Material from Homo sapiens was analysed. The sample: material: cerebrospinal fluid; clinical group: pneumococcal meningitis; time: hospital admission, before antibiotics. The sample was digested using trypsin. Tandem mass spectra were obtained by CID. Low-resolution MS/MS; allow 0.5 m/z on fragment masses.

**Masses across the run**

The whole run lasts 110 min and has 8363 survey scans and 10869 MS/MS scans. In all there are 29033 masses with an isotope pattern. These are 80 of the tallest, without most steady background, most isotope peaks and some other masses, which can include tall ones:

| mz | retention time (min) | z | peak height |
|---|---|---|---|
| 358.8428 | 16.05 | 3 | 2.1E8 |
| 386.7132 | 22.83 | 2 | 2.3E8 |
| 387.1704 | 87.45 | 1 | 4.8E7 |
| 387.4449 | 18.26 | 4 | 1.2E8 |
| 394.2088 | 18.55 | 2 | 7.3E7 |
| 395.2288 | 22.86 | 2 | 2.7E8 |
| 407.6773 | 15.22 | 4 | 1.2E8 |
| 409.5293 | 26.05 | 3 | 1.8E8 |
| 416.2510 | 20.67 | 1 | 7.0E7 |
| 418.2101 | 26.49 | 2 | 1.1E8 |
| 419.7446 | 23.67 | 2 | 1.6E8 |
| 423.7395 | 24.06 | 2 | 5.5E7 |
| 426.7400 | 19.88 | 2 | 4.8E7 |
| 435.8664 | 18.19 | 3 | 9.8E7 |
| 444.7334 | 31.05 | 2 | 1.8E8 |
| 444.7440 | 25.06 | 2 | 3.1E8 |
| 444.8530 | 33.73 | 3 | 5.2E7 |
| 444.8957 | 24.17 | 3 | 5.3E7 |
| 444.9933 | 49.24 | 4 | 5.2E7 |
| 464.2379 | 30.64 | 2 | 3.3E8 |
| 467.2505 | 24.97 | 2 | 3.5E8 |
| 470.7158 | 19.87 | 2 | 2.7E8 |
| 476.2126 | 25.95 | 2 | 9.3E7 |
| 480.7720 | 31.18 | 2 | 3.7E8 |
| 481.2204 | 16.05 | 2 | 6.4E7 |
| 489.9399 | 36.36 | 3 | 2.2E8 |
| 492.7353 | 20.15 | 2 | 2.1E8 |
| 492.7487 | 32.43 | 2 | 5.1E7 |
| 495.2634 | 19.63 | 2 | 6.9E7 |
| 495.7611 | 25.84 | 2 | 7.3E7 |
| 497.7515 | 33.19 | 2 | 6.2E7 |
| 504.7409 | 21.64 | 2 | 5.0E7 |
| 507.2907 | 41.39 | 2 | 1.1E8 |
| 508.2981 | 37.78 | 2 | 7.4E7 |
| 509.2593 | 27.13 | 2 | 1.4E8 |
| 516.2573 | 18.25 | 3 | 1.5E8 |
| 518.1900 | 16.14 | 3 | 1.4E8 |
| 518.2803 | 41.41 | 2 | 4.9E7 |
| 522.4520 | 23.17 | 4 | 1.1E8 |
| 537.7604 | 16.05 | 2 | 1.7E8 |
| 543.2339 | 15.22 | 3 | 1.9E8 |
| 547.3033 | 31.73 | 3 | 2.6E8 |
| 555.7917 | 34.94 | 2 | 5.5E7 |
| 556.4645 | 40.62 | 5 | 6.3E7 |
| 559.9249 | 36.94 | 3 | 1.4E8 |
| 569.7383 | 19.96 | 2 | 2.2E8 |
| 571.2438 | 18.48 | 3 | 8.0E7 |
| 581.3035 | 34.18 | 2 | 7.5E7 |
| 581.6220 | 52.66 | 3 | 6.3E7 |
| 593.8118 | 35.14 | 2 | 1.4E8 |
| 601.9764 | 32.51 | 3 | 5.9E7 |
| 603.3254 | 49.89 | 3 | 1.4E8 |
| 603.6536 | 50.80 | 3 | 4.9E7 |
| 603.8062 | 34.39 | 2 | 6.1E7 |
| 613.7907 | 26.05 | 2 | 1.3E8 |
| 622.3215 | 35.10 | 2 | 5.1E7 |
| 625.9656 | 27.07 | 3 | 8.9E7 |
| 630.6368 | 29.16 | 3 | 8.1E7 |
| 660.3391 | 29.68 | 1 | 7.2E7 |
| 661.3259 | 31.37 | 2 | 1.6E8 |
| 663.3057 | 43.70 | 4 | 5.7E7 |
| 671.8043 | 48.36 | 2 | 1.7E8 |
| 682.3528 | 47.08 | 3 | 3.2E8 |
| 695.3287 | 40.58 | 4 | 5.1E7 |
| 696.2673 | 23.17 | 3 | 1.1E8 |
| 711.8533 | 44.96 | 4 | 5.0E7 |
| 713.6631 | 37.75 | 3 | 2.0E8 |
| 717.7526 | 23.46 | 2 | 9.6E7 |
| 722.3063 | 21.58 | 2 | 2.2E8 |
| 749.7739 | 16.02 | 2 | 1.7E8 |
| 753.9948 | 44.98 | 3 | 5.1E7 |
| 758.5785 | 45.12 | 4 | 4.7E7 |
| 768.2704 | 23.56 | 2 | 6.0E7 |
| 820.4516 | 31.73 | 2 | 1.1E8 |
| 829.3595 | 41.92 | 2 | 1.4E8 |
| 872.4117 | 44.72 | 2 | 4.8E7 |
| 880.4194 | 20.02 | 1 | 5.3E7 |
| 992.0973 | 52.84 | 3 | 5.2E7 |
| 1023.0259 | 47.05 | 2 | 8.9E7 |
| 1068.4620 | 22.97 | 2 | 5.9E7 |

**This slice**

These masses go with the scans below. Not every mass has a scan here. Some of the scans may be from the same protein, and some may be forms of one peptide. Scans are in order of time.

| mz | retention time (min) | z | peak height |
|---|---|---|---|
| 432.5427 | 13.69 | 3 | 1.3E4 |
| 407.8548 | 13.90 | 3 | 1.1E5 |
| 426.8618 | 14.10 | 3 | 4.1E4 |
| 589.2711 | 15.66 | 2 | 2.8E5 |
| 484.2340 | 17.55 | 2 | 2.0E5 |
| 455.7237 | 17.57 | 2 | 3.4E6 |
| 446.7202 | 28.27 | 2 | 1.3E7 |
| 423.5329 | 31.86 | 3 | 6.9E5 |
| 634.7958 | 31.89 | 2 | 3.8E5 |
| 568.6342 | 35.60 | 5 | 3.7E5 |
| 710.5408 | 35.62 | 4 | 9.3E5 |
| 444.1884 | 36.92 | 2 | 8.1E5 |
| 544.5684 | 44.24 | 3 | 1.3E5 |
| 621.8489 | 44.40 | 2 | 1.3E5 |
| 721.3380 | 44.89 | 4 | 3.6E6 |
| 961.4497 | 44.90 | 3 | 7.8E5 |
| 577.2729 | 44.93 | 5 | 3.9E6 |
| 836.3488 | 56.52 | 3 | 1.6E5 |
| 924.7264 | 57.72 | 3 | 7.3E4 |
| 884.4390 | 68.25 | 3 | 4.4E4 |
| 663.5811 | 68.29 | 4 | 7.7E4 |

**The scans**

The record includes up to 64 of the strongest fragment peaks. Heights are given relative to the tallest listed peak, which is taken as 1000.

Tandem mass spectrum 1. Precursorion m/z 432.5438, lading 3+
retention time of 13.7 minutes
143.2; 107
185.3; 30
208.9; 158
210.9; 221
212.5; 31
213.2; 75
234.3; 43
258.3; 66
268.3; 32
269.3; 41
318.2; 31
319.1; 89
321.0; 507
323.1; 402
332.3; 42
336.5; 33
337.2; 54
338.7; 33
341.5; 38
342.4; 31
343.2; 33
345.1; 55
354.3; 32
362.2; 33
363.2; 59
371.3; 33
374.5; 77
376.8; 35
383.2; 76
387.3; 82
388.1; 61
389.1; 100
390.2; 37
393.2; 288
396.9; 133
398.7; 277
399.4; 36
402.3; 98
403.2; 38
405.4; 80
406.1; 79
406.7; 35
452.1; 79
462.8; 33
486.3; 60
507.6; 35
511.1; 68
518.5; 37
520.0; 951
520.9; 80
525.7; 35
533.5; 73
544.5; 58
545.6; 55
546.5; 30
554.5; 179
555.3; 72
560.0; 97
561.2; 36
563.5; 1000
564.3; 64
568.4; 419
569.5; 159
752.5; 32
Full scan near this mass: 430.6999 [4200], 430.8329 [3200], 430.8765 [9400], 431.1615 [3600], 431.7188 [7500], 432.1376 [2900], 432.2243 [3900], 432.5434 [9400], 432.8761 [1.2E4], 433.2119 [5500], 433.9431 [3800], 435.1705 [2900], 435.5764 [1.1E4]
Rank 1: (+57.02)-LSNENHGIAQR - moderate
Protein: Inter-alpha-trypsin inhibitor heavy chain H2 (ITIH2, P19823), if the peptide is right
Assignments: 398.7: y7^2, 405.4: b7^2, 462.8: y8^2, 520.0: y9^2, 554.5: y10-18^2, 563.5: y10^2

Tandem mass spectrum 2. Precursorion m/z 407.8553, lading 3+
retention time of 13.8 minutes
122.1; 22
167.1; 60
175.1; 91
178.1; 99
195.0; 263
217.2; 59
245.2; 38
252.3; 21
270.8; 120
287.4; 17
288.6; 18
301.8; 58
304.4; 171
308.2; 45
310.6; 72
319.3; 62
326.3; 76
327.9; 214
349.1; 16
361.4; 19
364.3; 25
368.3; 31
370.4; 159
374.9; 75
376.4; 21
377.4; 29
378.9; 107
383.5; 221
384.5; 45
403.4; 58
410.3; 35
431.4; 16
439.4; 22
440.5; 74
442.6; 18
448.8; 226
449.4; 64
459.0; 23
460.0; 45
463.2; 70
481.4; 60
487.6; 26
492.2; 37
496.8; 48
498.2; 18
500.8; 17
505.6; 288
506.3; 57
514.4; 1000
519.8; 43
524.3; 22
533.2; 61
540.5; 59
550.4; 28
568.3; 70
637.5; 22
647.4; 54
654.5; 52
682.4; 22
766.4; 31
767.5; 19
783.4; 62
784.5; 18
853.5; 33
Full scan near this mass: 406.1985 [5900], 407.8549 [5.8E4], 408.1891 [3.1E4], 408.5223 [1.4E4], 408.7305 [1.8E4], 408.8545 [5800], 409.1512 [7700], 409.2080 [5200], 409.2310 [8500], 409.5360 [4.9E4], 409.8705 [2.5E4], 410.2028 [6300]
Rank 1: GHMLENHVER - very high
Protein: Inter-alpha-trypsin inhibitor heavy chain H1 (ITIH1, P19827)
Assignments: 167.1: a2, 175.1: y1, 195.0: b2, 270.8: y4^2, 304.4: y2, 308.2: b3-18, 326.3: b3, 327.9: y5^2, 383.5: y6-18^2 or y9-17^3, 403.4: y3, 410.3: b7^2, 439.4: b4, 448.8: y7^2, 460.0: b8^2, 505.6: y8-18^2 or y8-17^2, 514.4: y8^2, 524.3: b9^2, 540.5: y4, 568.3: b5, 654.5: y5, 682.4: b6, 783.4: y6, 784.5: y6 isotope

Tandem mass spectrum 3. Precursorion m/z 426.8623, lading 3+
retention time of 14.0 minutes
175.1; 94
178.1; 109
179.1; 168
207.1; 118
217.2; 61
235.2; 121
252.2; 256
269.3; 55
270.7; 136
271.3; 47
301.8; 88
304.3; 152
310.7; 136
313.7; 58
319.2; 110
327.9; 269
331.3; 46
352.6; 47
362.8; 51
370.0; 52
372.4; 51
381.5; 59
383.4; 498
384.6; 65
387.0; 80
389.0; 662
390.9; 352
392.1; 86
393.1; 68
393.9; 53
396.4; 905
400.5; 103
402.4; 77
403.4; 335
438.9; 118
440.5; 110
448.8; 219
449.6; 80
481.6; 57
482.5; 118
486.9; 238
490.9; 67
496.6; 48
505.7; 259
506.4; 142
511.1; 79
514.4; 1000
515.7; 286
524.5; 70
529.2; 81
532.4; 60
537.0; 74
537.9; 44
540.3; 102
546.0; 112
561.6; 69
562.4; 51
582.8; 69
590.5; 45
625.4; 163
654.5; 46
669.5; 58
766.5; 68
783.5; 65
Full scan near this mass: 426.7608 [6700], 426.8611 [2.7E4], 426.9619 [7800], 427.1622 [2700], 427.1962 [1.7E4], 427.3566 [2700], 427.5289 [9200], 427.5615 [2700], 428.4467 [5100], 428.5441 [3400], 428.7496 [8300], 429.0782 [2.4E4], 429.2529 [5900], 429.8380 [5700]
Compared with scan 2, this peptide measures about 57.02 Da heavier. The peaks in common include scan 2's y2, y3, y4, y5, y5^2, y6, y7^2 and y8^2. Shifted by that mass, divided by the ion's charge: scan 2's b2 to 252.2, b5 to 625.4, b7^2 to 438.9.
Rank 1: (+57.02)-GHMLENHVER - moderate; GH(+57.02)MLENHVER - very low
Protein: Inter-alpha-trypsin inhibitor heavy chain H1 (ITIH1, P19827)
Assignments (first sequence): 175.1: y1, 252.2: b2, 304.3: y2, 327.9: y5^2, 383.4: b3 or y6-18^2, 389.0: y9^3, 403.4: y3, 438.9: b7^2, 448.8: y7^2, 514.4: y8^2, 540.3: y4, 625.4: b5, 654.5: y5, 766.5: y6-17, 783.5: y6

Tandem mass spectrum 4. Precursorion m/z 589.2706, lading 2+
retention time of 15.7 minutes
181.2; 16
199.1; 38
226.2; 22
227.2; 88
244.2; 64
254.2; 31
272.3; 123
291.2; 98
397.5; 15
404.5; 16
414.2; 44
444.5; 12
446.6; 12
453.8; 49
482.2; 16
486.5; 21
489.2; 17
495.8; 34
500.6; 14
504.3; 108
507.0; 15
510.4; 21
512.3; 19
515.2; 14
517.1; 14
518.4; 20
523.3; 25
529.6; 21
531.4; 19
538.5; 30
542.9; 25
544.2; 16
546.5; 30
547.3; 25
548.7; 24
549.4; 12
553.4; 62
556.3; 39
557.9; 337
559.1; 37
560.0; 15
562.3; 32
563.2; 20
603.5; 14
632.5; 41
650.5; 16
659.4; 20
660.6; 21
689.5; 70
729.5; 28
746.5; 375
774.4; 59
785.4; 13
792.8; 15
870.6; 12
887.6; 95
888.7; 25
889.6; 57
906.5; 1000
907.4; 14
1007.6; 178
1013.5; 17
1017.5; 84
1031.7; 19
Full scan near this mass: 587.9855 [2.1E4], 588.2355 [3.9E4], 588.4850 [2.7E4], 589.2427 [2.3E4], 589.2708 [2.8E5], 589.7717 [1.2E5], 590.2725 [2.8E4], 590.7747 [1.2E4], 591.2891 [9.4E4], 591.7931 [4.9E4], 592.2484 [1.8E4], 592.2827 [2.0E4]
Rank 1: (+57.02)-ITC(+57.02)GGNNIGSK - moderate
Protein: Immunoglobulin lambda variable 3-21 (IGLV3-21, P80748) (or a close relative), if the peptide is right
Assignments: 244.2: a2, 254.2: b2-18, 272.3: b2, 291.2: y3, 414.2: b3-18, 453.8: y9^2, 504.3: y10^2, 546.5: b5, 632.5: y6, 689.5: y7, 729.5: y8-17, 746.5: y8, 774.4: b7, 887.6: b8, 888.7: b8 isotope, 889.6: y9-17, 906.5: y9, 907.4: y9 isotope, 1007.6: y10

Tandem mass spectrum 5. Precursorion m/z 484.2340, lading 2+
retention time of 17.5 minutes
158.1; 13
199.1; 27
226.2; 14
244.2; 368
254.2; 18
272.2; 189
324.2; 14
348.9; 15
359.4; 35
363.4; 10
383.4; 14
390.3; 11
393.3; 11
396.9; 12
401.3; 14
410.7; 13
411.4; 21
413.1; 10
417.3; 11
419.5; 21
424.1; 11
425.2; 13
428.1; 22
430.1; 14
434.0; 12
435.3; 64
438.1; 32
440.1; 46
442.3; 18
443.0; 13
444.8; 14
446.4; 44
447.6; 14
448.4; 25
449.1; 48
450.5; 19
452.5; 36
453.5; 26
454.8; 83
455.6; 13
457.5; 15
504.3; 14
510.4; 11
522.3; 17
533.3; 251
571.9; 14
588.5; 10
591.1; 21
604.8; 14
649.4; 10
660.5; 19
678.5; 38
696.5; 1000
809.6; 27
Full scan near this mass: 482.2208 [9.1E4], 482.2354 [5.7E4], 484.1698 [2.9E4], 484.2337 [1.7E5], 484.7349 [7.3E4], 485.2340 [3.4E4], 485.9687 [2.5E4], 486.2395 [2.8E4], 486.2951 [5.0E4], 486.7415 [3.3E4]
Rank 1: (+57.02)-TLYSSSPR - moderate
Protein: Plasma protease C1 inhibitor (SERPING1, P05155), if the peptide is right
Assignments: 244.2: a2, 272.2: y2 or b2, 359.4: y3, 435.3: b3, 446.4: y4, 447.6: y4 isotope, 533.3: y5, 696.5: y6, 809.6: y7

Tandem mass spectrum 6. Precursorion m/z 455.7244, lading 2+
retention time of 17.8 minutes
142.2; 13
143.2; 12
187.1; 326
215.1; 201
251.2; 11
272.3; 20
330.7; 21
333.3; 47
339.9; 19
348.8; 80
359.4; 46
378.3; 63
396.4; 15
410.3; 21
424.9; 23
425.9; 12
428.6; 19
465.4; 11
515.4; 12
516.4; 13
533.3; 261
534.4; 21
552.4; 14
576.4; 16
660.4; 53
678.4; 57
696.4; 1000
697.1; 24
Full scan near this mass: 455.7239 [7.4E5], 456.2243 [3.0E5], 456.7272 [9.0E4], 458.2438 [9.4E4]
Rank 1: TLYSSSPR - very high
Protein: Plasma protease C1 inhibitor (SERPING1, P05155)
Assignments: 187.1: a2, 215.1: b2, 272.3: y2, 348.8: y6^2, 359.4: y3, 378.3: b3, 533.3: y5, 678.4: y6-18, 696.4: y6

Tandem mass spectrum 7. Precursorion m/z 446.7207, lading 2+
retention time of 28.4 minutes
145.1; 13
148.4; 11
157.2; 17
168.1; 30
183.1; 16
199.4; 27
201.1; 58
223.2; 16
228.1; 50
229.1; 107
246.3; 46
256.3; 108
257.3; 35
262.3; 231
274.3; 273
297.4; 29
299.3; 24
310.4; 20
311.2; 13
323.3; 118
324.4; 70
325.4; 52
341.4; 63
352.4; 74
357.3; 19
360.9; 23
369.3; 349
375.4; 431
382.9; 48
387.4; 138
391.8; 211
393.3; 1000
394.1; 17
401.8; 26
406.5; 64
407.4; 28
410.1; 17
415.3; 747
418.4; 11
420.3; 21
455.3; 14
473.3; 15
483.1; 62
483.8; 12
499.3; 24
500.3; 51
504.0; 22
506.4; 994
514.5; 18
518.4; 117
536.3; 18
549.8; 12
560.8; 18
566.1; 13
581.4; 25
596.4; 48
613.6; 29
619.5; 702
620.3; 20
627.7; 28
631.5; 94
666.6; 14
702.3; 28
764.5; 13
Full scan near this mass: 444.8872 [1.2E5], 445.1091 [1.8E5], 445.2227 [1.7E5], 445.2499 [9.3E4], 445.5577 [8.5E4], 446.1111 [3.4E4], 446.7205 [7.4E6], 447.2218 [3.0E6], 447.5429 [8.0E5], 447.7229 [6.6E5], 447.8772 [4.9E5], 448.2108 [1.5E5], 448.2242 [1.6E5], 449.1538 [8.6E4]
Rank 1: (+57.02)-DTLMISR - low; D(+57.02)TLMISR - very low
Protein: Immunoglobulin gamma-1 heavy chain (P0DOX5) (or a close relative)
Assignments (first sequence): 246.3: a2, 256.3: b2-18, 262.3: y2, 274.3: b2, 360.9: y6^2, 369.3: b3-18, 375.4: y3, 387.4: b3, 500.3: b4-18, 506.4: y4, 518.4: b4, 613.6: b5-18, 619.5: y5, 620.3: y5 isotope, 631.5: b5

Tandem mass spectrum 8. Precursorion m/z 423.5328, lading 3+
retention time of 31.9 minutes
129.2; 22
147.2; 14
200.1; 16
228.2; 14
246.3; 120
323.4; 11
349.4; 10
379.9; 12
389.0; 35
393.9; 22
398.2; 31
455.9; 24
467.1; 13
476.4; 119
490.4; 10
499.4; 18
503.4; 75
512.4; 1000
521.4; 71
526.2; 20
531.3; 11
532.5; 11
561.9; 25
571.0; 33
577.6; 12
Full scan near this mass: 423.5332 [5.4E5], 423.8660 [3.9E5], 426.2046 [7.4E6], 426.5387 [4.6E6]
Rank 1: NILTSNNIDVK plus a calcium ion in place of two protons (+37.947 Da), site not determined - high
Protein: Apolipoprotein D (APOD, P05090)
Assignments: 129.2: y1-18, 246.3: y2, 455.9: y8-18^2, 503.4: b9-18^2, 512.4: y4, 521.4: y9^2, 561.9: b10^2

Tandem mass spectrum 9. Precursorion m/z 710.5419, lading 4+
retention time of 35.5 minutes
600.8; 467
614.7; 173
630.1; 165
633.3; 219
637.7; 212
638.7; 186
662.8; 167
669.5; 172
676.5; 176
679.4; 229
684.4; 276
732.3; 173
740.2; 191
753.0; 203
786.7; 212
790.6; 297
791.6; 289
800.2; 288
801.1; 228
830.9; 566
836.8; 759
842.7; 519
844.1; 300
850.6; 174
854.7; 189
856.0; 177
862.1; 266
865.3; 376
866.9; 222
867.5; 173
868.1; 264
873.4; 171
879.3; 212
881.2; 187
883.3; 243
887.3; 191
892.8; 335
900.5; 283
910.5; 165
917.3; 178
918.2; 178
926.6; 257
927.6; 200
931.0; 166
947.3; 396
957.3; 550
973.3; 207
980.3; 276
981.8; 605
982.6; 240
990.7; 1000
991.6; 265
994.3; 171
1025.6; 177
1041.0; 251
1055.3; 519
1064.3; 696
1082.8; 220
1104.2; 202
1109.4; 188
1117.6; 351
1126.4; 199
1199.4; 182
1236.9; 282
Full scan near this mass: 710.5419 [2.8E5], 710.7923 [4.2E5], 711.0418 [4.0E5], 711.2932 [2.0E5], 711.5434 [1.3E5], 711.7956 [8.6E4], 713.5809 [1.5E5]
Rank 1: WQQGNVFSC(+57.02)SVMHEALHNHYTQK plus a calcium ion in place of two protons (+37.947 Da), site not determined - high
Protein: Immunoglobulin gamma-1 heavy chain (P0DOX5) (or a close relative)
Assignments: 676.5: y5, 790.6: y6, 842.7: y21^3, 865.3: b14^2, 866.9: y14^2, 900.5: b15^2, 947.3: y15^2 or b8, 957.3: b16^2, 990.7: y16^2, 1025.6: b17^2, 1064.3: y17^2

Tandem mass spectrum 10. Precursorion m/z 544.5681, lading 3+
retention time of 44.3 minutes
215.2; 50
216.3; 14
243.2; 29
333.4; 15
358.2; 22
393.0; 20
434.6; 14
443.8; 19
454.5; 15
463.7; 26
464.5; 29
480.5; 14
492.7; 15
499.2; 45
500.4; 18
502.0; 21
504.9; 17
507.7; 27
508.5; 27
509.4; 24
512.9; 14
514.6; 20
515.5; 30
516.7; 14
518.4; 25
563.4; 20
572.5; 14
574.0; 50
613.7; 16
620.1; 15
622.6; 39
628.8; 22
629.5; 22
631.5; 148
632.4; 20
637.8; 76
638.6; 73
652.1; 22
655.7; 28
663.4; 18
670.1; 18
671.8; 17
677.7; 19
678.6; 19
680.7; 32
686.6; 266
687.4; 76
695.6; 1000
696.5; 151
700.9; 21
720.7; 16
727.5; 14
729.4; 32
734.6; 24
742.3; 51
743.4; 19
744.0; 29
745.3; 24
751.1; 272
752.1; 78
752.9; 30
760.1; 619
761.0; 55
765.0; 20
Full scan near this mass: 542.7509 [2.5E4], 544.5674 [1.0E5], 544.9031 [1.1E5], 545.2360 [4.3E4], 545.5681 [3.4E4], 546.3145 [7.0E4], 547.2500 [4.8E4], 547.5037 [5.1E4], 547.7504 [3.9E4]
Rank 1: LEDMEQALSPSVFK with a calcium ion in place of two protons (+37.947 Da) (unlocalised) - moderate
Protein: Plasma protease C1 inhibitor (SERPING1, P05155), if the peptide is right
Assignments: 215.2: a2, 243.2: b2, 358.2: b3, 637.8: y11^2, 686.6: y12-18^2 or y12-17^2, 695.6: y12^2, 751.1: y13-18^2, 760.1: y13^2

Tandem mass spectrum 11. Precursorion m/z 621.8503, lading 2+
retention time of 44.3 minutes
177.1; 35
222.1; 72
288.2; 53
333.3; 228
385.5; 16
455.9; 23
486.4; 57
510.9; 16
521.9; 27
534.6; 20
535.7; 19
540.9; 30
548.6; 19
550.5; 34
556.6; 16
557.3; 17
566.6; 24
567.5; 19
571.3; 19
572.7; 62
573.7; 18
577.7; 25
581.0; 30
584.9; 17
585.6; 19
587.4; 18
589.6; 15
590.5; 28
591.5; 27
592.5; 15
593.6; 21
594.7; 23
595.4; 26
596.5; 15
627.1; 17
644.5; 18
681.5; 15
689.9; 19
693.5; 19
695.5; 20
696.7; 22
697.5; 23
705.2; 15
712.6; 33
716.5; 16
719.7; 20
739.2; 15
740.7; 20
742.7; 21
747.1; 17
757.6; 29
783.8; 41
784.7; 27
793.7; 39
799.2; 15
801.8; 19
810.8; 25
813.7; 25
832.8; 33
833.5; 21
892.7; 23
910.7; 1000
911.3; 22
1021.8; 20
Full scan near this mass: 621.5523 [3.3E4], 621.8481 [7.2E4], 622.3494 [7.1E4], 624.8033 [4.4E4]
Rank 1: (+57.02)-FQPTLLTLPR - moderate
Protein: Plasma protease C1 inhibitor (SERPING1, P05155), if the peptide is right
Assignments: 333.3: b2, 455.9: y8^2, 486.4: y4, 695.5: y6-17, 712.6: y6, 757.6: b6, 813.7: y7, 892.7: y8-18, 910.7: y8, 1021.8: y9-17

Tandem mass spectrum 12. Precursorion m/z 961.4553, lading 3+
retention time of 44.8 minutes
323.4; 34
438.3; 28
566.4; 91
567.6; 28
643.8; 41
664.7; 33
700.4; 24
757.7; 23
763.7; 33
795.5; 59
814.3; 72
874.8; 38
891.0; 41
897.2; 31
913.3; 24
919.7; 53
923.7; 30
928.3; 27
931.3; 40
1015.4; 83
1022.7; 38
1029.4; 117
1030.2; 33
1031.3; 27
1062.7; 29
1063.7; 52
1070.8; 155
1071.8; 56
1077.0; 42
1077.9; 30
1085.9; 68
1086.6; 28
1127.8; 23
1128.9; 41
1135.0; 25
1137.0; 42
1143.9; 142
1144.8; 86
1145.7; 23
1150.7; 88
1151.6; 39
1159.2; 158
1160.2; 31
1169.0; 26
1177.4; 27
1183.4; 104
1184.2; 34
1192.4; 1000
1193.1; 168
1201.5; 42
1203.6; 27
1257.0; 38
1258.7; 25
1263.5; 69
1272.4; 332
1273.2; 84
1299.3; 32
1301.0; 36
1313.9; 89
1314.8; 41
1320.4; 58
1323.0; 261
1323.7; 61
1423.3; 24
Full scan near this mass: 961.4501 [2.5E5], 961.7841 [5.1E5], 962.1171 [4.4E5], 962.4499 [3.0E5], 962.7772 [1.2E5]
Rank 1: THTC(+57.02)PPC(+57.02)PAPELLGGPSVFLFPPKPK and a potassium ion in place of a proton (+37.956 Da), position not fixed by the fragments - high
Protein: Immunoglobulin gamma-1 heavy chain (P0DOX5) (or a close relative)
Assignments: 566.4: y5, 567.6: y5 isotope, 643.8: b11^2, 700.4: b12^2, 931.3: y17^2, 1015.4: y19^2, 1029.4: b19^2, 1143.9: y21^2, 1159.2: b21^2, 1183.4: y22-18^2, 1192.4: y22^2, 1257.0: y11, 1272.4: y23^2, 1313.9: y12, 1314.8: y12 isotope, 1320.4: b24^2, 1323.0: y24^2

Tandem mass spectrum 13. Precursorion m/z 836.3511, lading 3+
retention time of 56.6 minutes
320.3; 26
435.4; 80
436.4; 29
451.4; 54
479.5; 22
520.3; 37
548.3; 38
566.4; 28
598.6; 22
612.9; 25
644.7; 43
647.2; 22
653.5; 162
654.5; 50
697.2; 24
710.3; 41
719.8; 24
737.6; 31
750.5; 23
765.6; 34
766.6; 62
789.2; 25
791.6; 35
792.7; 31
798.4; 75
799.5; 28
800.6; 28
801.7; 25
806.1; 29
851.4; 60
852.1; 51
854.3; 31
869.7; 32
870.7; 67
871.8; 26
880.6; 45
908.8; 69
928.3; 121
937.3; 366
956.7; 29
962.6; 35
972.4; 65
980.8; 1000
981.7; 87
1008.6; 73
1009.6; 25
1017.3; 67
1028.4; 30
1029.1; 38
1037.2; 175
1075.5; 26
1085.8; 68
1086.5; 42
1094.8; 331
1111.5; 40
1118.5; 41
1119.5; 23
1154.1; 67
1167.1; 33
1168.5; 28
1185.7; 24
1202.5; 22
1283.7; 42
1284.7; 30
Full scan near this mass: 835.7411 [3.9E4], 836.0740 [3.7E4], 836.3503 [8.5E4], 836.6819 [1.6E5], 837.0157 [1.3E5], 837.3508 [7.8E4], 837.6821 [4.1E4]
Rank 1: DGFDISGNPWIC(+57.02)DQNLSDLYR + a sodium ion in place of a proton (+21.982 Da) (site open) - high
Protein: Leucine-rich alpha-2-glycoprotein (LRG1, P02750)
Assignments: 435.4: b4, 436.4: b4 isotope, 451.4: y3, 548.3: b5, 566.4: y4, 653.5: y5 or y10^2, 750.5: b13^2, 766.6: y6, 880.6: y7, 928.3: b16^2 or y15-18^2, 937.3: y15^2, 980.8: y16^2, 1008.6: y8, 1009.6: y8 isotope, 1037.2: y17^2, 1094.8: y18^2

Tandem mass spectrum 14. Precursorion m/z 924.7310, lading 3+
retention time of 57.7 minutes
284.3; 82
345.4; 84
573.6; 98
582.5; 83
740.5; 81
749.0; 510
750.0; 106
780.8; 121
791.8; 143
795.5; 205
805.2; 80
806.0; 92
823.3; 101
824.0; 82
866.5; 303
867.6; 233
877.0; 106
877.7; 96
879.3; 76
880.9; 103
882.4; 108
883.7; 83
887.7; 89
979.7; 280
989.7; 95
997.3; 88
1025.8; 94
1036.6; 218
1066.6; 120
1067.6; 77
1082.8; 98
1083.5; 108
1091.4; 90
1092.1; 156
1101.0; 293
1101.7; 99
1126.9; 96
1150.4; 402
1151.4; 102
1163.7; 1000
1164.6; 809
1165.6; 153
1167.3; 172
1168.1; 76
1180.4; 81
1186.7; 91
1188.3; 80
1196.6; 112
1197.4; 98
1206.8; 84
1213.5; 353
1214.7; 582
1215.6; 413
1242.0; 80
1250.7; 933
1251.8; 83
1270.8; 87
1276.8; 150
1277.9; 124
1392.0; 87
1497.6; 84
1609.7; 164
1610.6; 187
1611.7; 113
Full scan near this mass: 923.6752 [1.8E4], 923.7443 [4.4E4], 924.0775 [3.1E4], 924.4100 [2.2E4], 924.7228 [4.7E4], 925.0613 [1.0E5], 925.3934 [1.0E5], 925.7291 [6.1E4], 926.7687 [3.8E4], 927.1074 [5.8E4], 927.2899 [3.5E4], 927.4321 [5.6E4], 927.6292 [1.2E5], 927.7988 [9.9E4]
Rank 1: no confident match

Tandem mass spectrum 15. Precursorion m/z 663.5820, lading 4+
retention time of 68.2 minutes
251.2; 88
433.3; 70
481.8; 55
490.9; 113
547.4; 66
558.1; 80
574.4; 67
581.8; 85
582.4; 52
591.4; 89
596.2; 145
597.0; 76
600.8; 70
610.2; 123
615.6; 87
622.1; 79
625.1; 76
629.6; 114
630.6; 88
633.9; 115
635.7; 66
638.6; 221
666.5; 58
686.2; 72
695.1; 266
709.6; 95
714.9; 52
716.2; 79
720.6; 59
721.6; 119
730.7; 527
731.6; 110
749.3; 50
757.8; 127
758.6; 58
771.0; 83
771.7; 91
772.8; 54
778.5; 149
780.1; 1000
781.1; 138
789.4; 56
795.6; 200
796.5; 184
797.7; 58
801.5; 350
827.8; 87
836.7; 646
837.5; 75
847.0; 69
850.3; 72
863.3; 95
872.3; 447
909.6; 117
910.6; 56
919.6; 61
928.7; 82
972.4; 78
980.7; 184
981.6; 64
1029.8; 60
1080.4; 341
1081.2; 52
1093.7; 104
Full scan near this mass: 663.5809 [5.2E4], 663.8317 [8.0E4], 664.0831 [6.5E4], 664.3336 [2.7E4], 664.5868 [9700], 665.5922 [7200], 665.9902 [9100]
Rank 1: LHLETDSLALVALGALDTALYAAGSK with a potassium ion in place of a proton (+37.956 Da); the site is not settled - high
Protein: Complement C4-B (C4B, P0C0L5) (or a close relative)
Assignments: 251.2: b2, 433.3: y5, 490.9: b9^2, 574.4: y11^2, 629.6: y13-18^2, 638.6: y13^2, 695.1: y14^2, 709.6: y7 or b6, 721.6: y15-18^2, 730.7: y15^2, 778.5: b7-18, 780.1: y16^2, 827.8: y17-18^2, 836.7: y17^2, 863.3: y18-18^2, 872.3: y18^2, 909.6: b8, 910.6: b8 isotope, 919.6: y19-18^2, 928.7: y19^2, 980.7: b9, 981.6: b9 isotope, 1029.8: y21^2, 1080.4: y22^2, 1093.7: b10

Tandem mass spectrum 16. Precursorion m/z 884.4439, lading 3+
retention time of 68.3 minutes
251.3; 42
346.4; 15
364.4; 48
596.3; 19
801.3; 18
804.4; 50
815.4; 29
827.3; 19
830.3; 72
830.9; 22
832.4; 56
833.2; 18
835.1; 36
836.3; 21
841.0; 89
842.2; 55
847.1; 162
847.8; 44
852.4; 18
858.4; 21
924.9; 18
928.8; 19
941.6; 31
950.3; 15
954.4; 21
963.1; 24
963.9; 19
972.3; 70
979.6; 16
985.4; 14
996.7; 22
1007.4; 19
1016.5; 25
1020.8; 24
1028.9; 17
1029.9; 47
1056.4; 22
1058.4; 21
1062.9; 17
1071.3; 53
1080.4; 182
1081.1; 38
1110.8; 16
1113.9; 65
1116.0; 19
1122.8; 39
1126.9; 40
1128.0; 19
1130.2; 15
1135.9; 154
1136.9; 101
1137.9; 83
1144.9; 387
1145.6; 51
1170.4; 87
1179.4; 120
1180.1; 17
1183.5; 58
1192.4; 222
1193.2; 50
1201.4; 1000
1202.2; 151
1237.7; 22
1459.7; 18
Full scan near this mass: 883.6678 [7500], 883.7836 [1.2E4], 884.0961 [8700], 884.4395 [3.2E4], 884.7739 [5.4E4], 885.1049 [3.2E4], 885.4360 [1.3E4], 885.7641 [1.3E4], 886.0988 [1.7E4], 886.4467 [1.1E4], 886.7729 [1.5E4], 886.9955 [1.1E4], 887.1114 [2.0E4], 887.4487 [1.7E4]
Rank 1: unknown

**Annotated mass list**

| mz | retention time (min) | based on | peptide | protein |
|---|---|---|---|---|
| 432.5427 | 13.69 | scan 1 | (+57.02)-LSNENHGIAQR (uncertain) | ITIH2, if the peptide is right |
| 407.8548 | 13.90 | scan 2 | GHMLENHVER | ITIH1 |
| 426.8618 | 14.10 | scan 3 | (+57.02)-GHMLENHVER (site uncertain) | ITIH1 |
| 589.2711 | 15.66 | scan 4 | (+57.02)-ITC(+57.02)GGNNIGSK (uncertain) | IGLV3-21 (or a close relative), if the peptide is right |
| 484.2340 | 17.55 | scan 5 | (+57.02)-TLYSSSPR (uncertain) | SERPING1, if the peptide is right |
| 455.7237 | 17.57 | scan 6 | TLYSSSPR | SERPING1 |
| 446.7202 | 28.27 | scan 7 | (+57.02)-DTLMISR (site uncertain) | Immunoglobulin gamma-1 heavy chain (P0DOX5) (or a close relative) |
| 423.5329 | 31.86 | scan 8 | NILTSNNIDVK plus a calcium ion in place of two protons (+37.947 Da), site not determined | APOD |
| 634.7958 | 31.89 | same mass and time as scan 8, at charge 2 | NILTSNNIDVK, carrying a calcium ion in place of two protons (+37.947 Da) at an undetermined site | APOD |
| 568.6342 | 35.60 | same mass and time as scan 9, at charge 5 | WQQGNVFSC(+57.02)SVMHEALHNHYTQK and a calcium ion in place of two protons (+37.947 Da), position not fixed by the fragments | Immunoglobulin gamma-1 heavy chain (P0DOX5) (or a close relative) |
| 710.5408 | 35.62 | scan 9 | WQQGNVFSC(+57.02)SVMHEALHNHYTQK, carrying a calcium ion in place of two protons (+37.947 Da) at an undetermined site | Immunoglobulin gamma-1 heavy chain (P0DOX5) (or a close relative) |
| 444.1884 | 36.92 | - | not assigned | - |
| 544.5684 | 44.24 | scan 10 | LEDMEQALSPSVFK + a calcium ion in place of two protons (+37.947 Da) (site open) (uncertain) | SERPING1, if the peptide is right |
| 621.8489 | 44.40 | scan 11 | (+57.02)-FQPTLLTLPR (uncertain) | SERPING1, if the peptide is right |
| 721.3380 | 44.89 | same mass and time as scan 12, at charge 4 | THTC(+57.02)PPC(+57.02)PAPELLGGPSVFLFPPKPK + a potassium ion in place of a proton (+37.956 Da) (site open) | Immunoglobulin gamma-1 heavy chain (P0DOX5) (or a close relative) |
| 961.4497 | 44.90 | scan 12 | THTC(+57.02)PPC(+57.02)PAPELLGGPSVFLFPPKPK and a potassium ion in place of a proton (+37.956 Da), position not fixed by the fragments | Immunoglobulin gamma-1 heavy chain (P0DOX5) (or a close relative) |
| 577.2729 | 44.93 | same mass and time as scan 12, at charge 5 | THTC(+57.02)PPC(+57.02)PAPELLGGPSVFLFPPKPK plus a potassium ion in place of a proton (+37.956 Da), site not determined | Immunoglobulin gamma-1 heavy chain (P0DOX5) (or a close relative) |
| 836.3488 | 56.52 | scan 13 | DGFDISGNPWIC(+57.02)DQNLSDLYR with a sodium ion in place of a proton (+21.982 Da) (unlocalised) | LRG1 |
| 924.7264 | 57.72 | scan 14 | not assigned | - |
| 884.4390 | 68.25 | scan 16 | not assigned | - |
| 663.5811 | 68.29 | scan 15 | LHLETDSLALVALGALDTALYAAGSK + a potassium ion in place of a proton (+37.956 Da) (site open) | C4B (or a close relative) |

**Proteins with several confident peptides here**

- Scans 7, 9 and 12: 3 peptides of Immunoglobulin gamma-1 heavy chain (P0DOX5). These scans cover residues 225-257 and 419-441 of its 449 residues. Each could also come from a close relative.